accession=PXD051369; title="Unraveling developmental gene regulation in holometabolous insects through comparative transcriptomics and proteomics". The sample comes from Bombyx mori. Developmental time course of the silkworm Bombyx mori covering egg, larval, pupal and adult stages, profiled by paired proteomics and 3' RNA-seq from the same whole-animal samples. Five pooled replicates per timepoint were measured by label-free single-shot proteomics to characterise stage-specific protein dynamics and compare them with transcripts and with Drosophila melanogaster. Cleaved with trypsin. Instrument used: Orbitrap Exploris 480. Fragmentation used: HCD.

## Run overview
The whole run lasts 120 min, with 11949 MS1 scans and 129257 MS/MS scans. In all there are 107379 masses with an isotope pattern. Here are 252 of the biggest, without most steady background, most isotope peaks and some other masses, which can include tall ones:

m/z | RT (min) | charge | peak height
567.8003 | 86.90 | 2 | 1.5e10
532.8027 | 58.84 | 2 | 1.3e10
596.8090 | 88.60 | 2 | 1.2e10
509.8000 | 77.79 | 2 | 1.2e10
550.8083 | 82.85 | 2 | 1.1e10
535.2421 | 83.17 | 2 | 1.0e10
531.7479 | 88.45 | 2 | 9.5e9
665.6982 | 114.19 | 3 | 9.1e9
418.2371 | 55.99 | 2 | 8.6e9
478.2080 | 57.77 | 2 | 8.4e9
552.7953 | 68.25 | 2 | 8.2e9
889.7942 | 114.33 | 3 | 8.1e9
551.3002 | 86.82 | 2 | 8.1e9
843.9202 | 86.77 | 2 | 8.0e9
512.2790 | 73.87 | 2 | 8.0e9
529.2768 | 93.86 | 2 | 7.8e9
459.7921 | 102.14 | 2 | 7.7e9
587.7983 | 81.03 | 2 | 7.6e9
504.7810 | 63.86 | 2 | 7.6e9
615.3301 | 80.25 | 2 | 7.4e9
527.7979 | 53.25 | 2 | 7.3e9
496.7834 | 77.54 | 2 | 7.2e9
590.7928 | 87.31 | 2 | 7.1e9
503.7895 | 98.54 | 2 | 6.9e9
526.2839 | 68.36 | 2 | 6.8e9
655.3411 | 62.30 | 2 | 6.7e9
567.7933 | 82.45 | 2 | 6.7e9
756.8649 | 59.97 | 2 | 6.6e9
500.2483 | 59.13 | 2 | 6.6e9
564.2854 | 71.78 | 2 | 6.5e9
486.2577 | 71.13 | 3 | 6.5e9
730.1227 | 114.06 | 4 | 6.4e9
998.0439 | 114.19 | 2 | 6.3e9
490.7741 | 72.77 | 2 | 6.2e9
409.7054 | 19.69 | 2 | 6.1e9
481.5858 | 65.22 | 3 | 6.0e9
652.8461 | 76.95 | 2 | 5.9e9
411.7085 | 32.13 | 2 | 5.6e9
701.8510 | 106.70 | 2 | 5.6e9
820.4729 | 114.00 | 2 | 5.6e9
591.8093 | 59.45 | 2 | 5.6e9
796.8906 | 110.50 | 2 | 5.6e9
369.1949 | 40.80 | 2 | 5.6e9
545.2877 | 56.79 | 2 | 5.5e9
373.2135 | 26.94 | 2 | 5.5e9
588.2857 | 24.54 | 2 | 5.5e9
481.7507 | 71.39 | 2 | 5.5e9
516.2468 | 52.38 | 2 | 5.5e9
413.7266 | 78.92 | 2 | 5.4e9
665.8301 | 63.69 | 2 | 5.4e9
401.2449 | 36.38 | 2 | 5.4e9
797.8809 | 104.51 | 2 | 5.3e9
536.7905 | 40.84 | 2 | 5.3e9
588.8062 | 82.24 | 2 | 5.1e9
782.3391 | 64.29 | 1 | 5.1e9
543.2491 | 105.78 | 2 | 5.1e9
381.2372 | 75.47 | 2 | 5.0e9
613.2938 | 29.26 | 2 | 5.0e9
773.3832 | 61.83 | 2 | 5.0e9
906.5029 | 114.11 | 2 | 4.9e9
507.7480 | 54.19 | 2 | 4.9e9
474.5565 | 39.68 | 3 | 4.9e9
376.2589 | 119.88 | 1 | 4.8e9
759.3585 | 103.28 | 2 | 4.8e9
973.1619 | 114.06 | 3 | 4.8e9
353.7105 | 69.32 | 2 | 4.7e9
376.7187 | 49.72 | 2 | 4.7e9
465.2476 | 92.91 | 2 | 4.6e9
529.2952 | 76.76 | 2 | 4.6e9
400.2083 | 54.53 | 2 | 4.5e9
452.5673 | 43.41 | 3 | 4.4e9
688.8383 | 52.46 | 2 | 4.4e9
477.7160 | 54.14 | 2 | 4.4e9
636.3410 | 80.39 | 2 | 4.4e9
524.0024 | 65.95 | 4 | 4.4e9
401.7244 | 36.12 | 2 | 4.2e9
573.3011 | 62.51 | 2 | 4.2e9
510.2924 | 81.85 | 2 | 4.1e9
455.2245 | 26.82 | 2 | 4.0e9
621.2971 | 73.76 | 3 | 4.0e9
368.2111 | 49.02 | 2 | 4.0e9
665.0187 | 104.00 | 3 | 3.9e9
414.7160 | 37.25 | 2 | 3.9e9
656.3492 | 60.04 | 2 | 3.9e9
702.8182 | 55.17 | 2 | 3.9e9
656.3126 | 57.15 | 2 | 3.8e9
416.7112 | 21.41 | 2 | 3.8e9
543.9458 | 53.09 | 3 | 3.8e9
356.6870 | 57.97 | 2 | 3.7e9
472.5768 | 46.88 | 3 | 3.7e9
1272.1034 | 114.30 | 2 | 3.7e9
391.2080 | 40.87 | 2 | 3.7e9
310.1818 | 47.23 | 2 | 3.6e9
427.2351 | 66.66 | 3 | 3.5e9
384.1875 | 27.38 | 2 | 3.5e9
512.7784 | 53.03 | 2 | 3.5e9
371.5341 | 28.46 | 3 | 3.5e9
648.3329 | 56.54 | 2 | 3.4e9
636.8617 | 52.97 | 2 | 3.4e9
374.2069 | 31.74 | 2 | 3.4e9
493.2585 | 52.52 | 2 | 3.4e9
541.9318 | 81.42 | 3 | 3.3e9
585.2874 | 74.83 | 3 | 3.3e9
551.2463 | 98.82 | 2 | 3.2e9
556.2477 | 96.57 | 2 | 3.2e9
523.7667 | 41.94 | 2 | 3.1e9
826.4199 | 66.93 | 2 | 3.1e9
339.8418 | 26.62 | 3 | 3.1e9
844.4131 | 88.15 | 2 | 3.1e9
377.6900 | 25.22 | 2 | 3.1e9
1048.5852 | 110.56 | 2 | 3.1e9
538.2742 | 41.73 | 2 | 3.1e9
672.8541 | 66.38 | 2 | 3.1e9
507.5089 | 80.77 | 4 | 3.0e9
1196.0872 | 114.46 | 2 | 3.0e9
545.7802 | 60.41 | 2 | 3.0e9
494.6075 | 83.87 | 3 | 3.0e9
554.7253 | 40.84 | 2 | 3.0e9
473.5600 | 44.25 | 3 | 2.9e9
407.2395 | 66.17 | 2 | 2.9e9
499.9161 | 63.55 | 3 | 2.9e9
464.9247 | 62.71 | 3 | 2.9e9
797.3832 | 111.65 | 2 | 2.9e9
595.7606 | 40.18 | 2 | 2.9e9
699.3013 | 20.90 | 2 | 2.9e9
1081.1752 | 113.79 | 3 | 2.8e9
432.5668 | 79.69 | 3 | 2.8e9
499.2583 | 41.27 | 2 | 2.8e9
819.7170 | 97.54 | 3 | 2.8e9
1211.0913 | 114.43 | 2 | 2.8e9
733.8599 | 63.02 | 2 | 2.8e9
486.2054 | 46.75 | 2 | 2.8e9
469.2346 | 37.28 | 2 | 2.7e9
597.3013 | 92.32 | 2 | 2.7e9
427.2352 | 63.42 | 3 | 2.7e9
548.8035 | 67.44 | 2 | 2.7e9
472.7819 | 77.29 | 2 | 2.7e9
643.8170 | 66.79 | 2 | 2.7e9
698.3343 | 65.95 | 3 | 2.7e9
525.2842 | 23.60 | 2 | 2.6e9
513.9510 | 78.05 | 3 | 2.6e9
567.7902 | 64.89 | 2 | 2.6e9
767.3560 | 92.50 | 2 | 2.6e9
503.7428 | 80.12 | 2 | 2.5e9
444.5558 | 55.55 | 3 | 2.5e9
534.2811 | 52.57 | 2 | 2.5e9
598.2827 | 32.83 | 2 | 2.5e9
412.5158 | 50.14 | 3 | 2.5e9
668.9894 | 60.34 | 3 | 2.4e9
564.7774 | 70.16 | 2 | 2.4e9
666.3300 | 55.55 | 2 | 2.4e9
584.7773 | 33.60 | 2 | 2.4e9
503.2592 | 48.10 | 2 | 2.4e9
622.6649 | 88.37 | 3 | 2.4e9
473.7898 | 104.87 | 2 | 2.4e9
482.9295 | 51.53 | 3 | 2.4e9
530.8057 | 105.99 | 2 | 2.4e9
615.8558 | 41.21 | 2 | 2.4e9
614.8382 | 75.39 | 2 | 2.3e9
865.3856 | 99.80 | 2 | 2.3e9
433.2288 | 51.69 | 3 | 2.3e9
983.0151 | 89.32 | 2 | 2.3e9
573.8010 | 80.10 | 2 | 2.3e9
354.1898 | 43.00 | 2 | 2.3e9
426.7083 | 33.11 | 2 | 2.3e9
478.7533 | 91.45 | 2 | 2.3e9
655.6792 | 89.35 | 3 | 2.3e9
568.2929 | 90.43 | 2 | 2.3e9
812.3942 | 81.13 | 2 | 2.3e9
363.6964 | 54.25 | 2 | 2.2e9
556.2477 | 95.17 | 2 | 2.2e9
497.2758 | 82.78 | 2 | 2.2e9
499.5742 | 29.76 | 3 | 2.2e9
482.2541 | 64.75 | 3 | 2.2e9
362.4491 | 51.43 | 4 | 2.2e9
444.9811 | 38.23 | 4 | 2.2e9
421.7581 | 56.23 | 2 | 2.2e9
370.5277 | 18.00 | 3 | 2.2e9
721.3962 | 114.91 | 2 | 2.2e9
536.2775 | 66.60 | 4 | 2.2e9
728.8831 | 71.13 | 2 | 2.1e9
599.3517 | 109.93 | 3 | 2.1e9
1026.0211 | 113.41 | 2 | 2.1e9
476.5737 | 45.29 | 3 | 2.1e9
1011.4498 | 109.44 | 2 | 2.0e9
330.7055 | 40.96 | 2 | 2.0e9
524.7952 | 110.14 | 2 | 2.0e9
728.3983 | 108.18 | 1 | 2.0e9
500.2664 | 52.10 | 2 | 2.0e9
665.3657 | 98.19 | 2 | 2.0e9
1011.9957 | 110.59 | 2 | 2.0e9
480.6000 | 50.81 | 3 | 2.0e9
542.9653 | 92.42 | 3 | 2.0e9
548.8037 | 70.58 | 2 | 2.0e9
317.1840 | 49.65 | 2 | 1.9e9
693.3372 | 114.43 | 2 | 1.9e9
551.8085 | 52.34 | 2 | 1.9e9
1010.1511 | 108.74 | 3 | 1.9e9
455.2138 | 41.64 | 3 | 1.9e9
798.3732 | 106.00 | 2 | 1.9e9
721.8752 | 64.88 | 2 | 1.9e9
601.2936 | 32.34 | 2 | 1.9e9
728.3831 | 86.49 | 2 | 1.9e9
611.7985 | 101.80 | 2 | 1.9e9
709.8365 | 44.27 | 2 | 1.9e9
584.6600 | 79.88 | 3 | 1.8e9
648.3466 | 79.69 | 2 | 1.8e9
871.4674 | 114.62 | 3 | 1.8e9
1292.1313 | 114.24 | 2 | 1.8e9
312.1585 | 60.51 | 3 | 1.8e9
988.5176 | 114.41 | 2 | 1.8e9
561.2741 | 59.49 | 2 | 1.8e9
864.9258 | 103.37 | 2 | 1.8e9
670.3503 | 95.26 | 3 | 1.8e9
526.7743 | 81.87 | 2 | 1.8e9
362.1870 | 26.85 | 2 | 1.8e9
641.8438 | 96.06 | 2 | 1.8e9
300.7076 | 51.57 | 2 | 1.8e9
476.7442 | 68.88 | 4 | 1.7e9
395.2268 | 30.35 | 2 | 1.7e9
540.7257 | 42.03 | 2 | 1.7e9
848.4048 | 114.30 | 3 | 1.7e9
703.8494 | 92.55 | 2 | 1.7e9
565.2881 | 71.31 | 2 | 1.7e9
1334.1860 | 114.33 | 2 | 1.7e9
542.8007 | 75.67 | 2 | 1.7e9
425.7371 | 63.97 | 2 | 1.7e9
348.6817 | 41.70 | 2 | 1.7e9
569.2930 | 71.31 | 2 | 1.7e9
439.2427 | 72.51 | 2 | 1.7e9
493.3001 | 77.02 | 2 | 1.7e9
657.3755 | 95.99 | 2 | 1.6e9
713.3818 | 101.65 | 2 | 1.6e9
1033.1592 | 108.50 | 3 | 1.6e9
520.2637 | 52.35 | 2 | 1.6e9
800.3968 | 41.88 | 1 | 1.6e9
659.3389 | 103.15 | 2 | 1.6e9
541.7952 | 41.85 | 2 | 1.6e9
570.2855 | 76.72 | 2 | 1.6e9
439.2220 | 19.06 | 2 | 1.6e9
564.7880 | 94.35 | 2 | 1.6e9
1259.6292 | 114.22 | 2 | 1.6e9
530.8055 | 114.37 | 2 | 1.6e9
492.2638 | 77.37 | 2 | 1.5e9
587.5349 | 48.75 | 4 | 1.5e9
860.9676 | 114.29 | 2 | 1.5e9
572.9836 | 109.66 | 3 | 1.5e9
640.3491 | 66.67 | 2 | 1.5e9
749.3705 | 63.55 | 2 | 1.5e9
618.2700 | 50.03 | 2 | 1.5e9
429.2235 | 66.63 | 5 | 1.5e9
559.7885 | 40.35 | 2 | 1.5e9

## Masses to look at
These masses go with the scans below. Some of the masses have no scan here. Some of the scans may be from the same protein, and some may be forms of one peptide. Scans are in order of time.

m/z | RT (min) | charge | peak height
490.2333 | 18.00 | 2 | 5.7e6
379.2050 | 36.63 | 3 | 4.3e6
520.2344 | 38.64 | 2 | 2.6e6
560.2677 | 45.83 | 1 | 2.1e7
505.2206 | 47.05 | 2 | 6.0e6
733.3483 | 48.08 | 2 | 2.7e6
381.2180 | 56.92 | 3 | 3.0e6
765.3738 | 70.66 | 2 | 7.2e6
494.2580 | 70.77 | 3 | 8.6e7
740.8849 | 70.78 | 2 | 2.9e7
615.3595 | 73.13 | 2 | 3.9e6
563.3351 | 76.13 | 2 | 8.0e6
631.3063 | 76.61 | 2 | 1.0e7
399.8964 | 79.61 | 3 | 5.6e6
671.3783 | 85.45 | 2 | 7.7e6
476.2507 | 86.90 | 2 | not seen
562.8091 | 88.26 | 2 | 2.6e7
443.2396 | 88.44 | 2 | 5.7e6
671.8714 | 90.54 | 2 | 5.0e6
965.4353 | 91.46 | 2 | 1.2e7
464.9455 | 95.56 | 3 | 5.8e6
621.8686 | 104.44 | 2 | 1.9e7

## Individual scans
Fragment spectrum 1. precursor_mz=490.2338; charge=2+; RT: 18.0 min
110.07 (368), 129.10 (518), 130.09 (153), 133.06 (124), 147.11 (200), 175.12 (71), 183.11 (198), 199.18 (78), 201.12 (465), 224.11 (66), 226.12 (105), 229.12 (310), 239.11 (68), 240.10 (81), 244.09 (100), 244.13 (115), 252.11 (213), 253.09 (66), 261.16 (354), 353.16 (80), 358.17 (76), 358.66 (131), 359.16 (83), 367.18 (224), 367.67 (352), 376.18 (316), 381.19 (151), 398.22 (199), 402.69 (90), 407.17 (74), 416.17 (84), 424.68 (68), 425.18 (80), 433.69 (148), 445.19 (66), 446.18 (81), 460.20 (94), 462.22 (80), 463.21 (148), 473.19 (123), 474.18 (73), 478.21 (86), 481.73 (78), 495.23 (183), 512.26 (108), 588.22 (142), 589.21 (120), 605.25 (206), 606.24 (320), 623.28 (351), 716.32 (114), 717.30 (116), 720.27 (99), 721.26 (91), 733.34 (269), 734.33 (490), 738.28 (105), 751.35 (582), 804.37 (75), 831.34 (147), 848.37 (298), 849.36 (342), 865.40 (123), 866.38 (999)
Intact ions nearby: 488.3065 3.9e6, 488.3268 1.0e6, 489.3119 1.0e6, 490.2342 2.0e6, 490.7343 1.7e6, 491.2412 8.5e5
Interpretation: NKMETDNK
Chance of being right: 0.70
Identified fragments: 129.10: y1-H2O, 130.09: y1-NH3, 147.11: y1, 226.12: b2-NH3, 239.11: y4(2+), 244.13: y2-NH3, 261.16: y2, 358.17: y3-H2O, 359.16: y3-NH3, 376.18: y3, 424.68: y7-NH3(2+), 460.20: y4-NH3, 481.73: prec-NH3(2+), 720.27: y6-NH3, 848.37: y7-NH3, 865.40: y7

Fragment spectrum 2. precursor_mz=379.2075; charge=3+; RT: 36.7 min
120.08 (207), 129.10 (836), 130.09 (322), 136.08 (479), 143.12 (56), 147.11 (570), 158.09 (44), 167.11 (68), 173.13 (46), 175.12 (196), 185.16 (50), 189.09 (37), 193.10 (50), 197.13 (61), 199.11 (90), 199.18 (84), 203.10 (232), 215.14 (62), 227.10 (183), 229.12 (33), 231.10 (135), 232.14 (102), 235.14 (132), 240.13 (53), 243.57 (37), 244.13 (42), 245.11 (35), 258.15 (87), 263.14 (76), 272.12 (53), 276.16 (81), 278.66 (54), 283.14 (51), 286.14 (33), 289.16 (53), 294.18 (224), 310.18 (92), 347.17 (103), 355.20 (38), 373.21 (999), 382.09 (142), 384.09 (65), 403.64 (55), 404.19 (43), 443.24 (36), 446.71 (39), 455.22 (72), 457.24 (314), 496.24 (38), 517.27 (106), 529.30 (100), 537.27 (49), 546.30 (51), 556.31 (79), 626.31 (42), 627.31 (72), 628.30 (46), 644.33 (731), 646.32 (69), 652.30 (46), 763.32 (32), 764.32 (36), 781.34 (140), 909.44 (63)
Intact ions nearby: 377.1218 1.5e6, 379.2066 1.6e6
Interpretation: IIKEDNFEK
Chance of being right: 0.90
Identified fragments: 120.08: imm. F, 129.10: y1-H2O, 130.09: y1-NH3, 147.11: y1, 199.18: a2, 258.15: y2-H2O, 276.16: y2, 446.71: y7-NH3(2+), 455.22: y7(2+), 537.27: y4, 652.30: y5, 763.32: y6-H2O, 781.34: y6, 909.44: y7

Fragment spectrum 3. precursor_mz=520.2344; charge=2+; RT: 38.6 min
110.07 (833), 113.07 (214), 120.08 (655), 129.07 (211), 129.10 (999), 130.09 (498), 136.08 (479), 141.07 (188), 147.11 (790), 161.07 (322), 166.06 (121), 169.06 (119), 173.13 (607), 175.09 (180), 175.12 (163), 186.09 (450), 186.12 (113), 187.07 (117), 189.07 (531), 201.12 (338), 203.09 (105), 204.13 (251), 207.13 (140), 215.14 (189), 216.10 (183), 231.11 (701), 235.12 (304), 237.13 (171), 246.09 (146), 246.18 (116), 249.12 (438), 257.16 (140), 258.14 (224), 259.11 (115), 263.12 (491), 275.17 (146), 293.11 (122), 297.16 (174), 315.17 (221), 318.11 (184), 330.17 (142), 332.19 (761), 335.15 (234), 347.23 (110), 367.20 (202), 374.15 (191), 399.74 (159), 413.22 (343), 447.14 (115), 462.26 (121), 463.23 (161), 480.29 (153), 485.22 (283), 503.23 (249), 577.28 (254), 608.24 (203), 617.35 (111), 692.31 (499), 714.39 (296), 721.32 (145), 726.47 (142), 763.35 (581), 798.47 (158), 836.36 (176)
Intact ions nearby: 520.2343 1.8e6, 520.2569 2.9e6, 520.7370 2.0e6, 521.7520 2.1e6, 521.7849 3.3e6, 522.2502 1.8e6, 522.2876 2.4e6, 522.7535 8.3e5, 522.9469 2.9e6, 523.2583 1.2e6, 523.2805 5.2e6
Interpretation: EFADDDTVK
Chance of being right: 0.99
Identified fragments: 120.08: imm. F, 129.10: y1-H2O, 130.09: y1-NH3, 147.11: y1, 246.18: y2, 249.12: a2, 259.11: b2-H2O, 347.23: y3, 447.14: int(DDDT), 462.26: y4, 577.28: y5, 692.31: y6, 763.35: y7

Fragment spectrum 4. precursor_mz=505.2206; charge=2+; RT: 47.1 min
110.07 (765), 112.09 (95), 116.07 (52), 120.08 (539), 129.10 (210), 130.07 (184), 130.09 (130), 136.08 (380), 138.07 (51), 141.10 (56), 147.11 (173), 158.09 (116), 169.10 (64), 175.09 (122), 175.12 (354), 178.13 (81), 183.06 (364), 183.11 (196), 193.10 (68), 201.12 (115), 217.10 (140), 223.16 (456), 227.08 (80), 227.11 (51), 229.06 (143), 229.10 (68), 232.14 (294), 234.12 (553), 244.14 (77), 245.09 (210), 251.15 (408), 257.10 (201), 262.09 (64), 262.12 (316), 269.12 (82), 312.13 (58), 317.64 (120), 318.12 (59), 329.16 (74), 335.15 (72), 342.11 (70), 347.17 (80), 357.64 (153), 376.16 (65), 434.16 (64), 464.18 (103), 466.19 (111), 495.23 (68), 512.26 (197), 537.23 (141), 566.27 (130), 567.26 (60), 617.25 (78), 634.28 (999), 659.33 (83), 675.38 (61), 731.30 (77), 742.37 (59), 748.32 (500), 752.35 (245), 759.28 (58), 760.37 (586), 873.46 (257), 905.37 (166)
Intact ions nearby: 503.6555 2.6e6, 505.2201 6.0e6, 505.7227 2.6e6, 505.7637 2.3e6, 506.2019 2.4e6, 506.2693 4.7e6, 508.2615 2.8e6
Interpretation: NFNPAMC[+57.0215]R
Chance of being right: 0.99
Identified fragments: 112.09: imm. R-NH3, 120.08: imm. F, 158.09: y1-NH3, 175.12: y1, 234.12: a2, 245.09: b2-NH3, 262.12: b2, 317.64: y5(2+), 335.15: y2, 376.16: b3, 466.19: y3, 537.23: y4, 617.25: y5-NH3, 634.28: y5, 731.30: y6-NH3, 748.32: y6

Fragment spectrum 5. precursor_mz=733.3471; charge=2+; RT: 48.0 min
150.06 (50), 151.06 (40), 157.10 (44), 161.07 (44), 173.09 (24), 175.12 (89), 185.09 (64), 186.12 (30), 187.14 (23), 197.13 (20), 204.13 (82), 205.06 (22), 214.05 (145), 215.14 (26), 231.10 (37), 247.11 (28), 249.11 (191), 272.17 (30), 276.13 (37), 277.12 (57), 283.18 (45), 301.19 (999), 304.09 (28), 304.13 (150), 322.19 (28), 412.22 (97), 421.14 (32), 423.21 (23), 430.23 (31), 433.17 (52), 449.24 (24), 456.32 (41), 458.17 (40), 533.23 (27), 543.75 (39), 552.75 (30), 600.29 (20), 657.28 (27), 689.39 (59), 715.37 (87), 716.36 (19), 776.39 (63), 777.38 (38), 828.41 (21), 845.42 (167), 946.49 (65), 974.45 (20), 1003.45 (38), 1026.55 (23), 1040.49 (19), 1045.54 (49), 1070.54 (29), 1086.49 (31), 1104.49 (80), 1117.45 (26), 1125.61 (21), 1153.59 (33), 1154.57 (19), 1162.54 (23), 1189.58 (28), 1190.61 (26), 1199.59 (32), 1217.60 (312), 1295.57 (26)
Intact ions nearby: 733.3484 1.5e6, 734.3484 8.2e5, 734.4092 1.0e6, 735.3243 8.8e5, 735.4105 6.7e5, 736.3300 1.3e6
Interpretation: TM[+15.9949]GDVTRPETITE
Chance of being right: 0.99
Identified fragments: 185.09: b2-CH4SO, 231.10: y2-H2O, 249.11: y2, 421.14: b4, 423.21: y7(2+), 543.75: b10-H2O(2+), 552.75: b10(2+), 600.29: b11-H2O(2+), 828.41: y7-NH3, 845.42: y7, 946.49: y8, 1003.45: b9, 1045.54: y9, 1086.49: b10-H2O, 1104.49: b10, 1153.59: b11-CH4SO, 1189.58: a11, 1199.59: b11-H2O, 1217.60: b11

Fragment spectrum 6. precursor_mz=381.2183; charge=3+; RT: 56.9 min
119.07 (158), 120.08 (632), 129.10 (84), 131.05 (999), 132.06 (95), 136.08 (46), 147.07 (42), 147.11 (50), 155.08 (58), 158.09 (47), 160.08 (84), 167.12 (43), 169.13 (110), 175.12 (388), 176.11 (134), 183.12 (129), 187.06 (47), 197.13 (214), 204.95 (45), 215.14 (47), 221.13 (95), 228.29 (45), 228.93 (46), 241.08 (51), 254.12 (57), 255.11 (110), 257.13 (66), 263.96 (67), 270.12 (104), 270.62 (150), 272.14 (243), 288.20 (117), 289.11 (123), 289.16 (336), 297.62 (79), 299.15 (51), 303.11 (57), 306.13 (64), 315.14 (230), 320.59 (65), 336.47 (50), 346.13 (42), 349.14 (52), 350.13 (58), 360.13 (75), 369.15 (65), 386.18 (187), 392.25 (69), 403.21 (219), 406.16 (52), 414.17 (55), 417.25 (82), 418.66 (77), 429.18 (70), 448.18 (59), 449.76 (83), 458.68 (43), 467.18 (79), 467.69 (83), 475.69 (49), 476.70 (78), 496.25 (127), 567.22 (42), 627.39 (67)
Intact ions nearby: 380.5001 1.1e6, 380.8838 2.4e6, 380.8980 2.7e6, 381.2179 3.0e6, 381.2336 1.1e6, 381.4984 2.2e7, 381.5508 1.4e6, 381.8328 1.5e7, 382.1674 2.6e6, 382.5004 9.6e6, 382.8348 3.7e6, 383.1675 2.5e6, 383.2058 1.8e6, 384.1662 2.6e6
Interpretation: ELDRPLEIR via the M+1 peak
Chance of being right: 0.90
Identified fragments: 158.09: y1-NH3, 175.12: y1, 215.14: a2, 288.20: y2, 392.25: y6(2+), 417.25: y3, 449.76: y7(2+), 496.25: b4-H2O, 627.39: y5

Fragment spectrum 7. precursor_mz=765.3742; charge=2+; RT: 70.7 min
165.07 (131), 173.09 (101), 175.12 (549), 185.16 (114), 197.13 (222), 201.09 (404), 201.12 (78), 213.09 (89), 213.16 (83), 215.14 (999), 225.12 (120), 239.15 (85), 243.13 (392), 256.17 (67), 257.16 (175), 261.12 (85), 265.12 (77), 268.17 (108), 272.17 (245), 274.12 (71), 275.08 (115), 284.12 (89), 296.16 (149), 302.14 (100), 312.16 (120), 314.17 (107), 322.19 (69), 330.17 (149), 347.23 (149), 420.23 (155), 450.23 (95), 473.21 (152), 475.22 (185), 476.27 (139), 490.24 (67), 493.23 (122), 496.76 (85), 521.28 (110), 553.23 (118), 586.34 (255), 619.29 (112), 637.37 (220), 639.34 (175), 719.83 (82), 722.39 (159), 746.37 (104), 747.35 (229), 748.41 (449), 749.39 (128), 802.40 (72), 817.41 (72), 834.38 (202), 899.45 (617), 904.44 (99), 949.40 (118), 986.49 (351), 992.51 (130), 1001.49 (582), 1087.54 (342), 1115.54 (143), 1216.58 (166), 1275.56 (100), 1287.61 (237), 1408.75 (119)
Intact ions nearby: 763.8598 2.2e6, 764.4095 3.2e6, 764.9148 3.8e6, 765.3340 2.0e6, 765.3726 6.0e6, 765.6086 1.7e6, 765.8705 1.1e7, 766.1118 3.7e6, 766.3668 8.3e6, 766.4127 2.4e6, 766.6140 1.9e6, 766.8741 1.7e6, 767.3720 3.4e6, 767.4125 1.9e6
Interpretation: ELAETSPYYESLK
Chance of being right: 0.99
Identified fragments: 215.14: a2, 225.12: b2-H2O, 243.13: b2, 284.12: int(AET-H2O), 296.16: b3-H2O, 302.14: int(AET), 312.16: int(ESL-H2O), 314.17: b3, 330.17: int(ESL), 347.23: y3, 450.23: y7(2+), 476.27: y4, 493.23: int(YESL), 553.23: int(PYYE), 639.34: y5, 802.40: y6, 899.45: y7, 986.49: y8, 1087.54: y9, 1216.58: y10, 1287.61: y11

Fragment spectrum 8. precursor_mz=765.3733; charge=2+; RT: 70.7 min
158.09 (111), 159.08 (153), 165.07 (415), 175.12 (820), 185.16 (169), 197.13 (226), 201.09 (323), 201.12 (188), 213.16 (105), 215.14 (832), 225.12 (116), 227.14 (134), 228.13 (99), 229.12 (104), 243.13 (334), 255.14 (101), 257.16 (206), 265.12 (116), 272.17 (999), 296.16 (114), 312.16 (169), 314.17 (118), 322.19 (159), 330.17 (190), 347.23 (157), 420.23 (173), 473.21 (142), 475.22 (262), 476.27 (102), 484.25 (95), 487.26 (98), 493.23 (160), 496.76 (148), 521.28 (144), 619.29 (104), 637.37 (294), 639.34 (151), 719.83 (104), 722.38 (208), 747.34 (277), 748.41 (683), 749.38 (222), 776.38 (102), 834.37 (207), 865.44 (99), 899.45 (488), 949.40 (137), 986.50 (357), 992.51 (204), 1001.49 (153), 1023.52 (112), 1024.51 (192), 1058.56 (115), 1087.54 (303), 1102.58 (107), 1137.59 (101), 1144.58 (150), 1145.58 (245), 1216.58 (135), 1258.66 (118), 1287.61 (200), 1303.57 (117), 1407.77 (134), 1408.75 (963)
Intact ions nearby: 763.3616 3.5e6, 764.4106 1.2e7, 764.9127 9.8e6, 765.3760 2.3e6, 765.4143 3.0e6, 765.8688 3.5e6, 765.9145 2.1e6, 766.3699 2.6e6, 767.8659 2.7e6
The same precursor as scan 7 and at about the same time. The peaks in common include that scan's y3, y4, y5, y7, y8, y9, y10 and y11.
Interpretation: ELAETSPYYESLK
Chance of being right: 0.99
Identified fragments: 215.14: a2, 225.12: b2-H2O, 243.13: b2, 296.16: b3-H2O, 312.16: int(ESL-H2O), 314.17: b3, 330.17: int(ESL), 347.23: y3, 476.27: y4, 493.23: int(YESL), 639.34: y5, 899.45: y7, 986.50: y8, 1087.54: y9, 1216.58: y10, 1287.61: y11

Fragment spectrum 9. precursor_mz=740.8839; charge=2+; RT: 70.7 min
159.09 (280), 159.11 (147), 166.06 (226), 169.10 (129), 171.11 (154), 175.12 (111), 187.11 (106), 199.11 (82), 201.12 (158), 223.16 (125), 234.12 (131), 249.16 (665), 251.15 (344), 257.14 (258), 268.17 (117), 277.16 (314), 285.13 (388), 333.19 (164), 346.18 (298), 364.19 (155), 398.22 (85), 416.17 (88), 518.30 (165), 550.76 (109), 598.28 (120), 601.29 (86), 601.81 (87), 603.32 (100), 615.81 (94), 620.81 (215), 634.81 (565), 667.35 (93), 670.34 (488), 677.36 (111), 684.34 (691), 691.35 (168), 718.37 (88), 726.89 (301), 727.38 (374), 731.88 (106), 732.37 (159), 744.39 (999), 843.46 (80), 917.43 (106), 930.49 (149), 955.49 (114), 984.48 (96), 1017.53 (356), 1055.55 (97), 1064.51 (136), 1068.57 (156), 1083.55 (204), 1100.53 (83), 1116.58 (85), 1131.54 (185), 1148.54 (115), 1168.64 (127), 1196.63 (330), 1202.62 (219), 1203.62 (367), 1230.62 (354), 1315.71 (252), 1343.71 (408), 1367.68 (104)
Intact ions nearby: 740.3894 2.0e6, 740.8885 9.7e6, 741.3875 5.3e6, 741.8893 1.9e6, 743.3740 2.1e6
Interpretation: YLSVSSVPESGNLK via the M+1 peak
Chance of being right: 0.90
Identified fragments: 249.16: a2, 277.16: b2, 346.18: b3-H2O, 364.19: b3, 518.30: y5, 598.28: int(PESGNL), 718.37: b7-H2O, 731.88: prec-NH3(2+), 732.37: prec-NH3(2+) isotope, 744.39: y7, 843.46: y8, 930.49: y9, 1017.53: y10, 1116.58: y11, 1203.62: y12

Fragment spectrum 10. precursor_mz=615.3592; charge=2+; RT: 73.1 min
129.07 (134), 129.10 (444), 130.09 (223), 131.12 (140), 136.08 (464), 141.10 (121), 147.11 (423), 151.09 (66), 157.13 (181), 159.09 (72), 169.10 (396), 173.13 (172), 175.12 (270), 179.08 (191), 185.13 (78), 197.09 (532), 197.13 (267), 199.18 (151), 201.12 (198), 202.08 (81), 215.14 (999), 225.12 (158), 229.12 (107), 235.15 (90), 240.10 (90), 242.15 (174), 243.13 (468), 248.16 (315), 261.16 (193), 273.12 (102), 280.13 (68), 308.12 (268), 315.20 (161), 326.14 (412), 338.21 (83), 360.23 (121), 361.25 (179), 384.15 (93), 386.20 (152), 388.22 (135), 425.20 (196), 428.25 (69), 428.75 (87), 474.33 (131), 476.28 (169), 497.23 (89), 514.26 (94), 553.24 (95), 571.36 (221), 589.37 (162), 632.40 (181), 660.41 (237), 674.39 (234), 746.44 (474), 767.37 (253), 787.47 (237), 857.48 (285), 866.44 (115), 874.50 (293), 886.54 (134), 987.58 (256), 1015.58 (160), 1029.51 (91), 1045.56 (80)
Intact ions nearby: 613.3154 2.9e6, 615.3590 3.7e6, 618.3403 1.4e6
Interpretation: ELLQNSALITK
Chance of being right: 0.99
Identified fragments: 129.10: y1-H2O, 130.09: y1-NH3, 147.11: y1, 215.14: a2, 225.12: b2-H2O, 243.13: b2, 248.16: y2, 273.12: int(NSA), 338.21: b3-H2O, 361.25: y3, 386.20: int(NSAL), 428.75: y8-H2O(2+), 474.33: y4, 632.40: y6, 746.44: y7, 857.48: y8-NH3, 874.50: y8, 987.58: y9

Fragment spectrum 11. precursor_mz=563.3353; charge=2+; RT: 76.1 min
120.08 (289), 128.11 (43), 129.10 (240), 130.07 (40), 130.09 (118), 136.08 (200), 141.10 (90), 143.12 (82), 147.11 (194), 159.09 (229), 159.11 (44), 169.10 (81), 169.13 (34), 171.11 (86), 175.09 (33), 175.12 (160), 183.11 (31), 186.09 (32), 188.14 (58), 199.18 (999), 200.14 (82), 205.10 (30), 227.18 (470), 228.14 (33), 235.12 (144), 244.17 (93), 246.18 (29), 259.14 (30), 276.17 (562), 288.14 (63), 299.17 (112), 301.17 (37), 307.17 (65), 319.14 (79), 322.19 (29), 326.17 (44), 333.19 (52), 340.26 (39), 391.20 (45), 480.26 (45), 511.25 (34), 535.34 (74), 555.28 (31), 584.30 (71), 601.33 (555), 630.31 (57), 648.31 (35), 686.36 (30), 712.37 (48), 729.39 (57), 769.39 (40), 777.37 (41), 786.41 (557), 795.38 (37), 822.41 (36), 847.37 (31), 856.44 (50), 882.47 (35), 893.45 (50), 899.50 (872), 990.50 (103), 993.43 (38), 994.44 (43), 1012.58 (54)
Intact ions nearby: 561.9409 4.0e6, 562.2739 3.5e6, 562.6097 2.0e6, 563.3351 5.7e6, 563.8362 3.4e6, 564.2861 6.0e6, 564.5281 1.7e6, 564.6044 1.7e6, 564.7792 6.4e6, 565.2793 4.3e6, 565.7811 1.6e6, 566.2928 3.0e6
Interpretation: IILGQPLDTR
Chance of being right: 0.99
Identified fragments: 143.12: int(LG-CO), 171.11: int(LG), 175.12: y1, 186.09: int(GQ), 199.18: a2, 227.18: b2, 276.17: y2, 299.17: int(LGQ), 301.17: y5(2+), 326.17: int(PLD), 340.26: b3, 391.20: y3, 584.30: y5-NH3, 601.33: y5, 712.37: y6-NH3, 729.39: y6, 769.39: y7-NH3, 786.41: y7, 882.47: y8-NH3, 899.50: y8, 1012.58: y9
Looks chimeric with: HPALNDFWK [z=2] - 147.11: y1, 235.12: b2, 333.19: y2, 480.26: y3, 648.31: b6, 795.38: b7, 822.41: y6, 893.45: y7, 990.50: y8

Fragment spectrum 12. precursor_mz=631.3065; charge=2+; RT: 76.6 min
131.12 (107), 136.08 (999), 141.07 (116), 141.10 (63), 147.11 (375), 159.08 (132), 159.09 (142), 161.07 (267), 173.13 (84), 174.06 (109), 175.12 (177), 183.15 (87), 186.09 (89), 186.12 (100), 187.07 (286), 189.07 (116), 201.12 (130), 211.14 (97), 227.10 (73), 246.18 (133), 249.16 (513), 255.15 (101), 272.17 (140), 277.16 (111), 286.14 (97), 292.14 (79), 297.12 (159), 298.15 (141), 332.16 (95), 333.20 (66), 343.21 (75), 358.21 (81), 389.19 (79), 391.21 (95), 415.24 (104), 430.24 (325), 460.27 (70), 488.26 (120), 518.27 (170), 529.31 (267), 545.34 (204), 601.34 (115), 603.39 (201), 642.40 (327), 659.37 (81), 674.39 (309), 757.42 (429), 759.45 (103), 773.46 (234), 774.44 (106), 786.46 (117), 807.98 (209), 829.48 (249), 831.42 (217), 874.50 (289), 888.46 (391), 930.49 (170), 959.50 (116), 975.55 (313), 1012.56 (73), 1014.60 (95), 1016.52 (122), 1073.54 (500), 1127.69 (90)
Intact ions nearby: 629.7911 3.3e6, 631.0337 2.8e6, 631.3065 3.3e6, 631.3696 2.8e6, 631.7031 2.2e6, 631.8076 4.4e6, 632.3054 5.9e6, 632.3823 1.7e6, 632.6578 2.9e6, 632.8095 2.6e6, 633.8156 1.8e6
Interpretation: GMGGAMDLVSAPR
Chance of being right: 0.99
Identified fragments: 161.07: a2, 175.12: y1, 186.09: int(GGA), 189.07: b2, 255.15: y2-NH3, 272.17: y2, 343.21: y3, 430.24: y4, 529.31: y5, 642.40: y6, 757.42: y7, 888.46: y8, 959.50: y9, 1016.52: y10, 1073.54: y11

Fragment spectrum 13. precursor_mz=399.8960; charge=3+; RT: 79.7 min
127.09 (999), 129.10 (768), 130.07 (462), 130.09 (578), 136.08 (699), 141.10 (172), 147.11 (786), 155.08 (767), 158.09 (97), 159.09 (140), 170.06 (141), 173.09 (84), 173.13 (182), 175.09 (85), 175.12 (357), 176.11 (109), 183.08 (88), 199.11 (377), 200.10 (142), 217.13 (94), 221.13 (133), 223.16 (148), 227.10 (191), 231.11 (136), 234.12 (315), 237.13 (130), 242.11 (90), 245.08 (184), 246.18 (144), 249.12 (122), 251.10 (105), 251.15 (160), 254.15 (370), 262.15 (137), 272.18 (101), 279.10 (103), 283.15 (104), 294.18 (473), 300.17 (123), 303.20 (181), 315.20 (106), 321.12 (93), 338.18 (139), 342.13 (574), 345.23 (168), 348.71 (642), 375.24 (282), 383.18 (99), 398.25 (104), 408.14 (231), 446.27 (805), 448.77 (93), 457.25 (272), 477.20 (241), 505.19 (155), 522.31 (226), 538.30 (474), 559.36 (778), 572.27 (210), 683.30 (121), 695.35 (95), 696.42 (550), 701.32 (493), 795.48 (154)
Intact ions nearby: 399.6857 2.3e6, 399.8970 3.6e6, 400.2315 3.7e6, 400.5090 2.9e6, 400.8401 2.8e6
Interpretation: GPFTVHITGLR
Chance of being right: 0.99
Identified fragments: 127.09: a2, 155.08: b2, 158.09: y1-NH3, 175.12: y1, 338.18: int(TVH), 345.23: y3, 348.71: y6(2+), 398.25: y7(2+), 446.27: y4, 448.77: y8(2+), 522.31: y9(2+), 559.36: y5, 696.42: y6, 795.48: y7

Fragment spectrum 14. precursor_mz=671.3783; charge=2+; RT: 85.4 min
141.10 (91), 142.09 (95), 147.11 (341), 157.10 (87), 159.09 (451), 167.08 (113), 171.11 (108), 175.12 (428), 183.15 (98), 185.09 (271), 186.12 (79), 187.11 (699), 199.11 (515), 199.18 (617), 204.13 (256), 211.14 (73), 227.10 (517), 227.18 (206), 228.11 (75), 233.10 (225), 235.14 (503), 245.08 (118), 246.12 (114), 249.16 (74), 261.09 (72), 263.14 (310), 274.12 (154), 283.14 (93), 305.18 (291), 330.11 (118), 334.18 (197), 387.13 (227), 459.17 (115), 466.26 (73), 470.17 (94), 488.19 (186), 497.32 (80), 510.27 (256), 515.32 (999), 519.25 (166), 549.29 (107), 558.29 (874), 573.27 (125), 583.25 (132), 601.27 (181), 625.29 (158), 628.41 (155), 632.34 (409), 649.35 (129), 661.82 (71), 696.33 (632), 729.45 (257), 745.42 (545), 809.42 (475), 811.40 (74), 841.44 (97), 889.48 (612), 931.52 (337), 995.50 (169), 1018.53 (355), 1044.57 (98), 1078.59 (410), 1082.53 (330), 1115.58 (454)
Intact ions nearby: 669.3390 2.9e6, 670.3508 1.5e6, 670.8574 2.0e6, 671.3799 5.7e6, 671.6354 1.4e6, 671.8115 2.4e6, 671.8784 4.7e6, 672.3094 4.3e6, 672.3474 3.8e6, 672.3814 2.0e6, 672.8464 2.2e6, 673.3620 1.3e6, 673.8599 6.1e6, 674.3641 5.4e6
Interpretation: ILPEC[+57.0215]TLPLTGK
Chance of being right: 0.99
Identified fragments: 147.11: y1, 183.15: int(LP-CO), 186.12: y2-H2O, 187.11: y2-NH3, 199.11: int(PE-CO), 199.18: a2, 204.13: y2, 211.14: int(LP), 227.10: int(PE), 227.18: b2, 305.18: y3, 387.13: int(PEC[+57.0215]), 515.32: y5, 549.29: y10-H2O(2+), 558.29: y10(2+), 601.27: int(PEC[+57.0215]TL), 628.41: y6, 729.45: y7, 809.42: b7-H2O, 889.48: y8, 1018.53: y9, 1115.58: y10

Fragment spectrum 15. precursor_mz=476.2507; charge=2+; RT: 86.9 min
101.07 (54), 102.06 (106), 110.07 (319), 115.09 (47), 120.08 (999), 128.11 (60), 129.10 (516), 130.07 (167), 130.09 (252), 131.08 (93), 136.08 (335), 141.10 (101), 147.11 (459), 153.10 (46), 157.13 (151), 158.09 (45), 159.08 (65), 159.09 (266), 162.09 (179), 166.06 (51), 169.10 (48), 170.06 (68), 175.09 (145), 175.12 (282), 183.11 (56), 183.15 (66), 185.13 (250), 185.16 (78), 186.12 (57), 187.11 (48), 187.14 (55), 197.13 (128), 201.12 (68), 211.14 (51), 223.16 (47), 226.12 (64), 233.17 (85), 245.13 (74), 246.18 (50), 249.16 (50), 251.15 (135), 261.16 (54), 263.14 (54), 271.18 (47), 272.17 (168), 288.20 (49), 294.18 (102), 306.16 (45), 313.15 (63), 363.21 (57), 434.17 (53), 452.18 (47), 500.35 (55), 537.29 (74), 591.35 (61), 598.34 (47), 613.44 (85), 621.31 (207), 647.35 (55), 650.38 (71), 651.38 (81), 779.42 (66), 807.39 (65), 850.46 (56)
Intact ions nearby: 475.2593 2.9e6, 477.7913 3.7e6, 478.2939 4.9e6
Interpretation: not identified

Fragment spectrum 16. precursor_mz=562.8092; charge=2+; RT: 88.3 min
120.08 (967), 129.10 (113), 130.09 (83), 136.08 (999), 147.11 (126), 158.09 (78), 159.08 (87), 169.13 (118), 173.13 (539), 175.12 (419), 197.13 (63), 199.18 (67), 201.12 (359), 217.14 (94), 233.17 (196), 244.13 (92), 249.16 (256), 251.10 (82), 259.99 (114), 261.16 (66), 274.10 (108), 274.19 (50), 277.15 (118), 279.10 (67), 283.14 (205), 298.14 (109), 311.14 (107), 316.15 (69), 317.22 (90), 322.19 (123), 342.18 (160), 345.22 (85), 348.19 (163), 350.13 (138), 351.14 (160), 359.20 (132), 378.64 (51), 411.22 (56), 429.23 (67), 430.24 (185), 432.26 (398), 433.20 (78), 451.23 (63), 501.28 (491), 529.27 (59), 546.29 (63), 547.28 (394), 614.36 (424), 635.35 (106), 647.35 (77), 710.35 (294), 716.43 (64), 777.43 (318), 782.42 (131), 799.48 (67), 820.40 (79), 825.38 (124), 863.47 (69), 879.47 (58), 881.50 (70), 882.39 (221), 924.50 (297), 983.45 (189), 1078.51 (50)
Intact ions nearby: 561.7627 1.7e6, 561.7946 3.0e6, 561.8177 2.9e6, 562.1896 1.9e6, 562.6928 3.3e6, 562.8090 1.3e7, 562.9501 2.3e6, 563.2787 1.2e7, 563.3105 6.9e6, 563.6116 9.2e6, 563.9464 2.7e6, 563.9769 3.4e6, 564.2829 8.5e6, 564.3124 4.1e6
Interpretation: SIFYLAAPSR
Chance of being right: 0.99
Identified fragments: 120.08: imm. F, 136.08: imm. Y, 158.09: y1-NH3, 173.13: a2, 175.12: y1, 201.12: b2, 233.17: int(IF-CO), 261.16: int(IF), 283.14: int(FY-CO), 311.14: int(FY), 342.18: y3-NH3, 348.19: b3, 359.20: y3, 430.24: y4, 501.28: y5, 614.36: y6, 777.43: y7, 863.47: b8, 924.50: y8
Looks chimeric with: LYNSILTGDYDSAVR [z=3] - 274.19: y2, 277.15: b2, 345.22: y3, 432.26: y4, 547.28: y5, 710.35: y6, 825.38: y7, 882.39: y8, 983.45: y9

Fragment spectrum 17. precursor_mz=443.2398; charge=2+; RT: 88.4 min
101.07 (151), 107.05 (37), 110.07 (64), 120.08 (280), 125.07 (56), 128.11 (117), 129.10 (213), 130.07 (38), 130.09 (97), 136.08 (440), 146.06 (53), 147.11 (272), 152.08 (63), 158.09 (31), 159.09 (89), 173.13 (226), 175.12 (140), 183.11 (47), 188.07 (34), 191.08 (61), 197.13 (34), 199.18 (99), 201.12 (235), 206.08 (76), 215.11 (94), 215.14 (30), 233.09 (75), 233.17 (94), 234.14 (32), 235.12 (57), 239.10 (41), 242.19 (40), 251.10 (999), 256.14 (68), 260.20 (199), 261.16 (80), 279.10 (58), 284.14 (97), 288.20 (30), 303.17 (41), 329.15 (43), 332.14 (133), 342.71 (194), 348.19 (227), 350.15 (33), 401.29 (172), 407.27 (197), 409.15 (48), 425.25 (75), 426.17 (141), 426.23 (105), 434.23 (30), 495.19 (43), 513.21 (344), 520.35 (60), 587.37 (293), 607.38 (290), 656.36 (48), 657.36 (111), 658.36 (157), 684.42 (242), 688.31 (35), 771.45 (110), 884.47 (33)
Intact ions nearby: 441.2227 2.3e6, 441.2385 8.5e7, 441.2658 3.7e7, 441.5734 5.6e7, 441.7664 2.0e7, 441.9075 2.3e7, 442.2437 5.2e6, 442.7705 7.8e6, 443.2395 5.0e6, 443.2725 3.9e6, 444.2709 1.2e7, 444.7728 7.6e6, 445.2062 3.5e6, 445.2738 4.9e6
Interpretation: DYSIFLK
Chance of being right: 0.99
Identified fragments: 120.08: imm. F, 129.10: y1-H2O, 130.09: y1-NH3, 136.08: imm. Y, 147.11: y1, 242.19: y2-H2O, 251.10: a2, 260.20: y2, 279.10: b2, 348.19: int(SIF), 407.27: y3, 434.23: prec-H2O(2+), 520.35: y4, 607.38: y5

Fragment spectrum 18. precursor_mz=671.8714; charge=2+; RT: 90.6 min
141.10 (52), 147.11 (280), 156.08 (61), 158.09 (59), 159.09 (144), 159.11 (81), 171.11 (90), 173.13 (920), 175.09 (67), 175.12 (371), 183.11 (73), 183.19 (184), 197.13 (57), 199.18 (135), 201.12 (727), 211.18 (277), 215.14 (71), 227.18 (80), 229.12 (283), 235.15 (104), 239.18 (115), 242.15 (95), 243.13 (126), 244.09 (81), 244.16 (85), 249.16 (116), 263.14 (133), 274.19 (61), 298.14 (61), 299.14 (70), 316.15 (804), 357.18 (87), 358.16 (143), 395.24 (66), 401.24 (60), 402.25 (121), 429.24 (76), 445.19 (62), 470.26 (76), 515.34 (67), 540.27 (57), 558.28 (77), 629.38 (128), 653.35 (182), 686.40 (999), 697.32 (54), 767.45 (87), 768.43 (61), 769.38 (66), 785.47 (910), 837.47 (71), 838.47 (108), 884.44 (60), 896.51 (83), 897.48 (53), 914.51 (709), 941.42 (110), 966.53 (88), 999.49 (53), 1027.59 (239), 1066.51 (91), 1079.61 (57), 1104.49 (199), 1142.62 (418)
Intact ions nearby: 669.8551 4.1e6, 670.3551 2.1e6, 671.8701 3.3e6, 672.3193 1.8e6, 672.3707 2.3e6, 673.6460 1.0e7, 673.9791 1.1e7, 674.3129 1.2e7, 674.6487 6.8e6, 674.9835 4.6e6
Interpretation: SLDLEVGNIQVR
Chance of being right: 0.99
Identified fragments: 158.09: y1-NH3, 173.13: a2, 175.12: y1, 183.11: b2-H2O, 201.12: b2, 215.14: int(LE-CO), 229.12: int(LD), 242.15: int(IQ), 243.13: int(LE), 274.19: y2, 298.14: b3-H2O, 316.15: b3, 358.16: int(DLE), 401.24: a4, 402.25: y3, 429.24: b4, 515.34: y4, 540.27: b5-H2O, 558.28: b5, 629.38: y5, 686.40: y6, 768.43: y7-NH3, 785.47: y7, 897.48: y8-NH3, 914.51: y8, 1027.59: y9, 1142.62: y10

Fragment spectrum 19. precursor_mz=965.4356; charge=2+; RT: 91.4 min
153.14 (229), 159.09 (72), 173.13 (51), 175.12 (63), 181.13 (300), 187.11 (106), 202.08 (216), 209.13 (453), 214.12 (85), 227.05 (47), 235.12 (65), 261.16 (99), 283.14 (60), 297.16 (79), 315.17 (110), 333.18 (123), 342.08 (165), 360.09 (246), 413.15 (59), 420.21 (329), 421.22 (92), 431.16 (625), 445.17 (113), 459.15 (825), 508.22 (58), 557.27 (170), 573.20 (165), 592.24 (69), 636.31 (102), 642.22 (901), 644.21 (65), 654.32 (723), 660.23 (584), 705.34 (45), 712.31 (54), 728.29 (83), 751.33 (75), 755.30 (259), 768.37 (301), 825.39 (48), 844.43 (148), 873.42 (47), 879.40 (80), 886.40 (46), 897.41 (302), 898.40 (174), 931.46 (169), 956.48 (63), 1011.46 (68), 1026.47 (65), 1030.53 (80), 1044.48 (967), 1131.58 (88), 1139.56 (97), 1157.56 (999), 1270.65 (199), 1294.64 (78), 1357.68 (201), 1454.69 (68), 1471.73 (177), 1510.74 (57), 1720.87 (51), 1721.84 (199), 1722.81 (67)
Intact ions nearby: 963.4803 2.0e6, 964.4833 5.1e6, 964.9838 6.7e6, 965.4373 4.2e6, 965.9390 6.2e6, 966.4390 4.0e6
Interpretation: no confident match

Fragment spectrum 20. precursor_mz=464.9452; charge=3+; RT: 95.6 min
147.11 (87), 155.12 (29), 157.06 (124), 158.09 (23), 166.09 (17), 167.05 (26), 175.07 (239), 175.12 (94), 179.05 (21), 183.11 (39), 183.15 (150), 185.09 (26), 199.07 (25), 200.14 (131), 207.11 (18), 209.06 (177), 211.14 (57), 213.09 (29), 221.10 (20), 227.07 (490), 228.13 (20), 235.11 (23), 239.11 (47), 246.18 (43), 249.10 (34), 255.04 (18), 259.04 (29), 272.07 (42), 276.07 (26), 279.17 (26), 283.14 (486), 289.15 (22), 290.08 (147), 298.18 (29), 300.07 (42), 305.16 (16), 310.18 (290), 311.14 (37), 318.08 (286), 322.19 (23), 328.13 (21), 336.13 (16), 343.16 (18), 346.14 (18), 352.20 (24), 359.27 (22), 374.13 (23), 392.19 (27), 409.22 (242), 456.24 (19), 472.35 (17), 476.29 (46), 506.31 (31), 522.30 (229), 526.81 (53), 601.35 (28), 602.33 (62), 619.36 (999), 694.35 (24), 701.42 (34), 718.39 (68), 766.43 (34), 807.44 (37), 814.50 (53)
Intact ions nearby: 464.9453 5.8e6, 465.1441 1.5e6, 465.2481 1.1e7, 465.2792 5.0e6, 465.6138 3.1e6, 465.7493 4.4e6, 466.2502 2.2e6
Interpretation: NLITHINDLLVK
Chance of being right: 0.90
Identified fragments: 147.11: y1, 200.14: a2, 228.13: b2, 246.18: y2, 359.27: y3, 472.35: y4, 476.29: y8(2+), 526.81: y9(2+), 701.42: y6, 814.50: y7
Looks chimeric with: YFPLSFR [z=2] - 175.12: y1, 311.14: b2, 322.19: y2, 409.22: y3, 522.30: y4, 619.36: y5, 766.43: y6

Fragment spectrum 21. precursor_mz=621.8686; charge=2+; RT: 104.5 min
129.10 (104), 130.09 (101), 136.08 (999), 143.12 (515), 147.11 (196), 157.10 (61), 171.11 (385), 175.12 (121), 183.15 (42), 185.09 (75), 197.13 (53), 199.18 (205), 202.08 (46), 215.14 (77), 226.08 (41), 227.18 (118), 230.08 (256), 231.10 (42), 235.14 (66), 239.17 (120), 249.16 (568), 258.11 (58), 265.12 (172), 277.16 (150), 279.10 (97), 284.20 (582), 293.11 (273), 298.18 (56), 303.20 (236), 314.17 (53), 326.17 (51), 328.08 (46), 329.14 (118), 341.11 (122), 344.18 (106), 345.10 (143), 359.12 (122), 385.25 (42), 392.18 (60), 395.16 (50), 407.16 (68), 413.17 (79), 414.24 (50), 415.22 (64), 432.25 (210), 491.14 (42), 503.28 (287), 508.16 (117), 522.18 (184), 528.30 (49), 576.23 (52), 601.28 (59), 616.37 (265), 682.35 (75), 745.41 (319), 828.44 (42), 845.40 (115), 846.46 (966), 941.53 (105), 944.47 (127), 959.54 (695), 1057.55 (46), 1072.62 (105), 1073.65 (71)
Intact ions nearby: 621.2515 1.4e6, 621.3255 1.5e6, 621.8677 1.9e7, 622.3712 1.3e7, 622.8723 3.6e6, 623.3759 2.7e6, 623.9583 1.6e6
Interpretation: GLILTELAEGVK
Chance of being right: 0.99
Identified fragments: 129.10: y1-H2O, 130.09: y1-NH3, 143.12: a2, 147.11: y1, 157.10: int(GV), 171.11: b2, 197.13: int(LT-H2O), 199.18: int(LI-CO), 215.14: int(LT), 227.18: int(LI), 231.10: int(TE), 258.11: int(AEG), 284.20: b3, 303.20: y3, 314.17: int(ELA), 326.17: int(LTE-H2O), 344.18: int(LTE), 414.24: y4-H2O, 415.22: y4-NH3, 432.25: y4, 503.28: y5, 528.30: y10-NH3(2+), 616.37: y6, 745.41: y7, 828.44: y8-H2O, 846.46: y8, 941.53: y9-H2O, 959.54: y9, 1072.62: y10

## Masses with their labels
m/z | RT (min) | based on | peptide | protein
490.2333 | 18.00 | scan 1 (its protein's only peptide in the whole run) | NKMETDNK (uncertain) | BTB domain-containing protein (A0A8R2AR90), if the peptide is right (rests on one peptide)
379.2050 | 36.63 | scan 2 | IIKEDNFEK | Succinyl-CoA:3-ketoacid-coenzyme A transferase (A0A8R2C940)
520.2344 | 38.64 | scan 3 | EFADDDTVK | Heat shock protein 75 kDa, mitochondrial (H9U397)
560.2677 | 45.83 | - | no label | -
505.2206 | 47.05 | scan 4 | NFNPAMC[+57.0215]R | Succinyl-CoA:3-ketoacid-coenzyme A transferase (A0A8R2C940)
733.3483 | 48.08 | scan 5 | TM[+15.9949]GDVTRPETITE | Succinyl-CoA:3-ketoacid-coenzyme A transferase (A0A8R2C940)
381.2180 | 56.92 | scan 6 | ELDRPLEIR via the M+1 peak | Heat shock protein 75 kDa, mitochondrial (H9U397)
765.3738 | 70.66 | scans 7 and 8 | ELAETSPYYESLK | Heat shock protein 75 kDa, mitochondrial (H9U397)
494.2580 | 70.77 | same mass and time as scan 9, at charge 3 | YLSVSSVPESGNLK via the M+1 peak | Heat shock protein 75 kDa, mitochondrial (H9U397)
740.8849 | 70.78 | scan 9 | YLSVSSVPESGNLK via the M+1 peak | Heat shock protein 75 kDa, mitochondrial (H9U397)
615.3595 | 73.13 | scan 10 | ELLQNSALITK | Heat shock protein 75 kDa, mitochondrial (H9U397)
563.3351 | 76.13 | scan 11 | IILGQPLDTR | Apolipoprotein of lipid transfer particle-III (S0BC33)
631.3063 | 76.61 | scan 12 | GMGGAMDLVSAPR | Succinyl-CoA:3-ketoacid-coenzyme A transferase (A0A8R2C940)
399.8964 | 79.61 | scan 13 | GPFTVHITGLR | Apolipoprotein of lipid transfer particle-III (S0BC33)
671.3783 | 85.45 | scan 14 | ILPEC[+57.0215]TLPLTGK | Succinyl-CoA:3-ketoacid-coenzyme A transferase (A0A8R2C940)
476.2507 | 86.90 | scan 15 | no label | -
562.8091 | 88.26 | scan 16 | SIFYLAAPSR | Heat shock protein 75 kDa, mitochondrial (H9U397)
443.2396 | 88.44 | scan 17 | DYSIFLK | Heat shock protein 75 kDa, mitochondrial (H9U397)
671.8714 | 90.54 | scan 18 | SLDLEVGNIQVR | Apolipoprotein of lipid transfer particle-III (S0BC33)
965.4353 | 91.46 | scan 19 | no label | -
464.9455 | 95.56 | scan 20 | NLITHINDLLVK | Heat shock protein 75 kDa, mitochondrial (H9U397)
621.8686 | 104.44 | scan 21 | GLILTELAEGVK | Succinyl-CoA:3-ketoacid-coenzyme A transferase (A0A8R2C940)

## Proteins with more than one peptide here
- Scans 2, 4, 5, 12, 14 and 21: 6 peptides of Succinyl-CoA:3-ketoacid-coenzyme A transferase (A0A8R2C940). These scans cover residues 225-232, 263-271, 412-424, 442-453, 473-484 and 504-516 of its 516 residues.
- Scans 3, 6, 7, 8, 9, 10, 16, 17 and 20: 8 peptides of Heat shock protein 75 kDa, mitochondrial (101737543, H9U397). These scans cover residues 113-135, 255-263, 395-405, 435-441, 488-510 and 677-688 of its 693 residues.
- Scans 11, 13 and 18: 3 peptides of Apolipoprotein of lipid transfer particle-III (101743813, S0BC33). These scans cover residues 134-144, 338-347 and 354-365 of its 456 residues.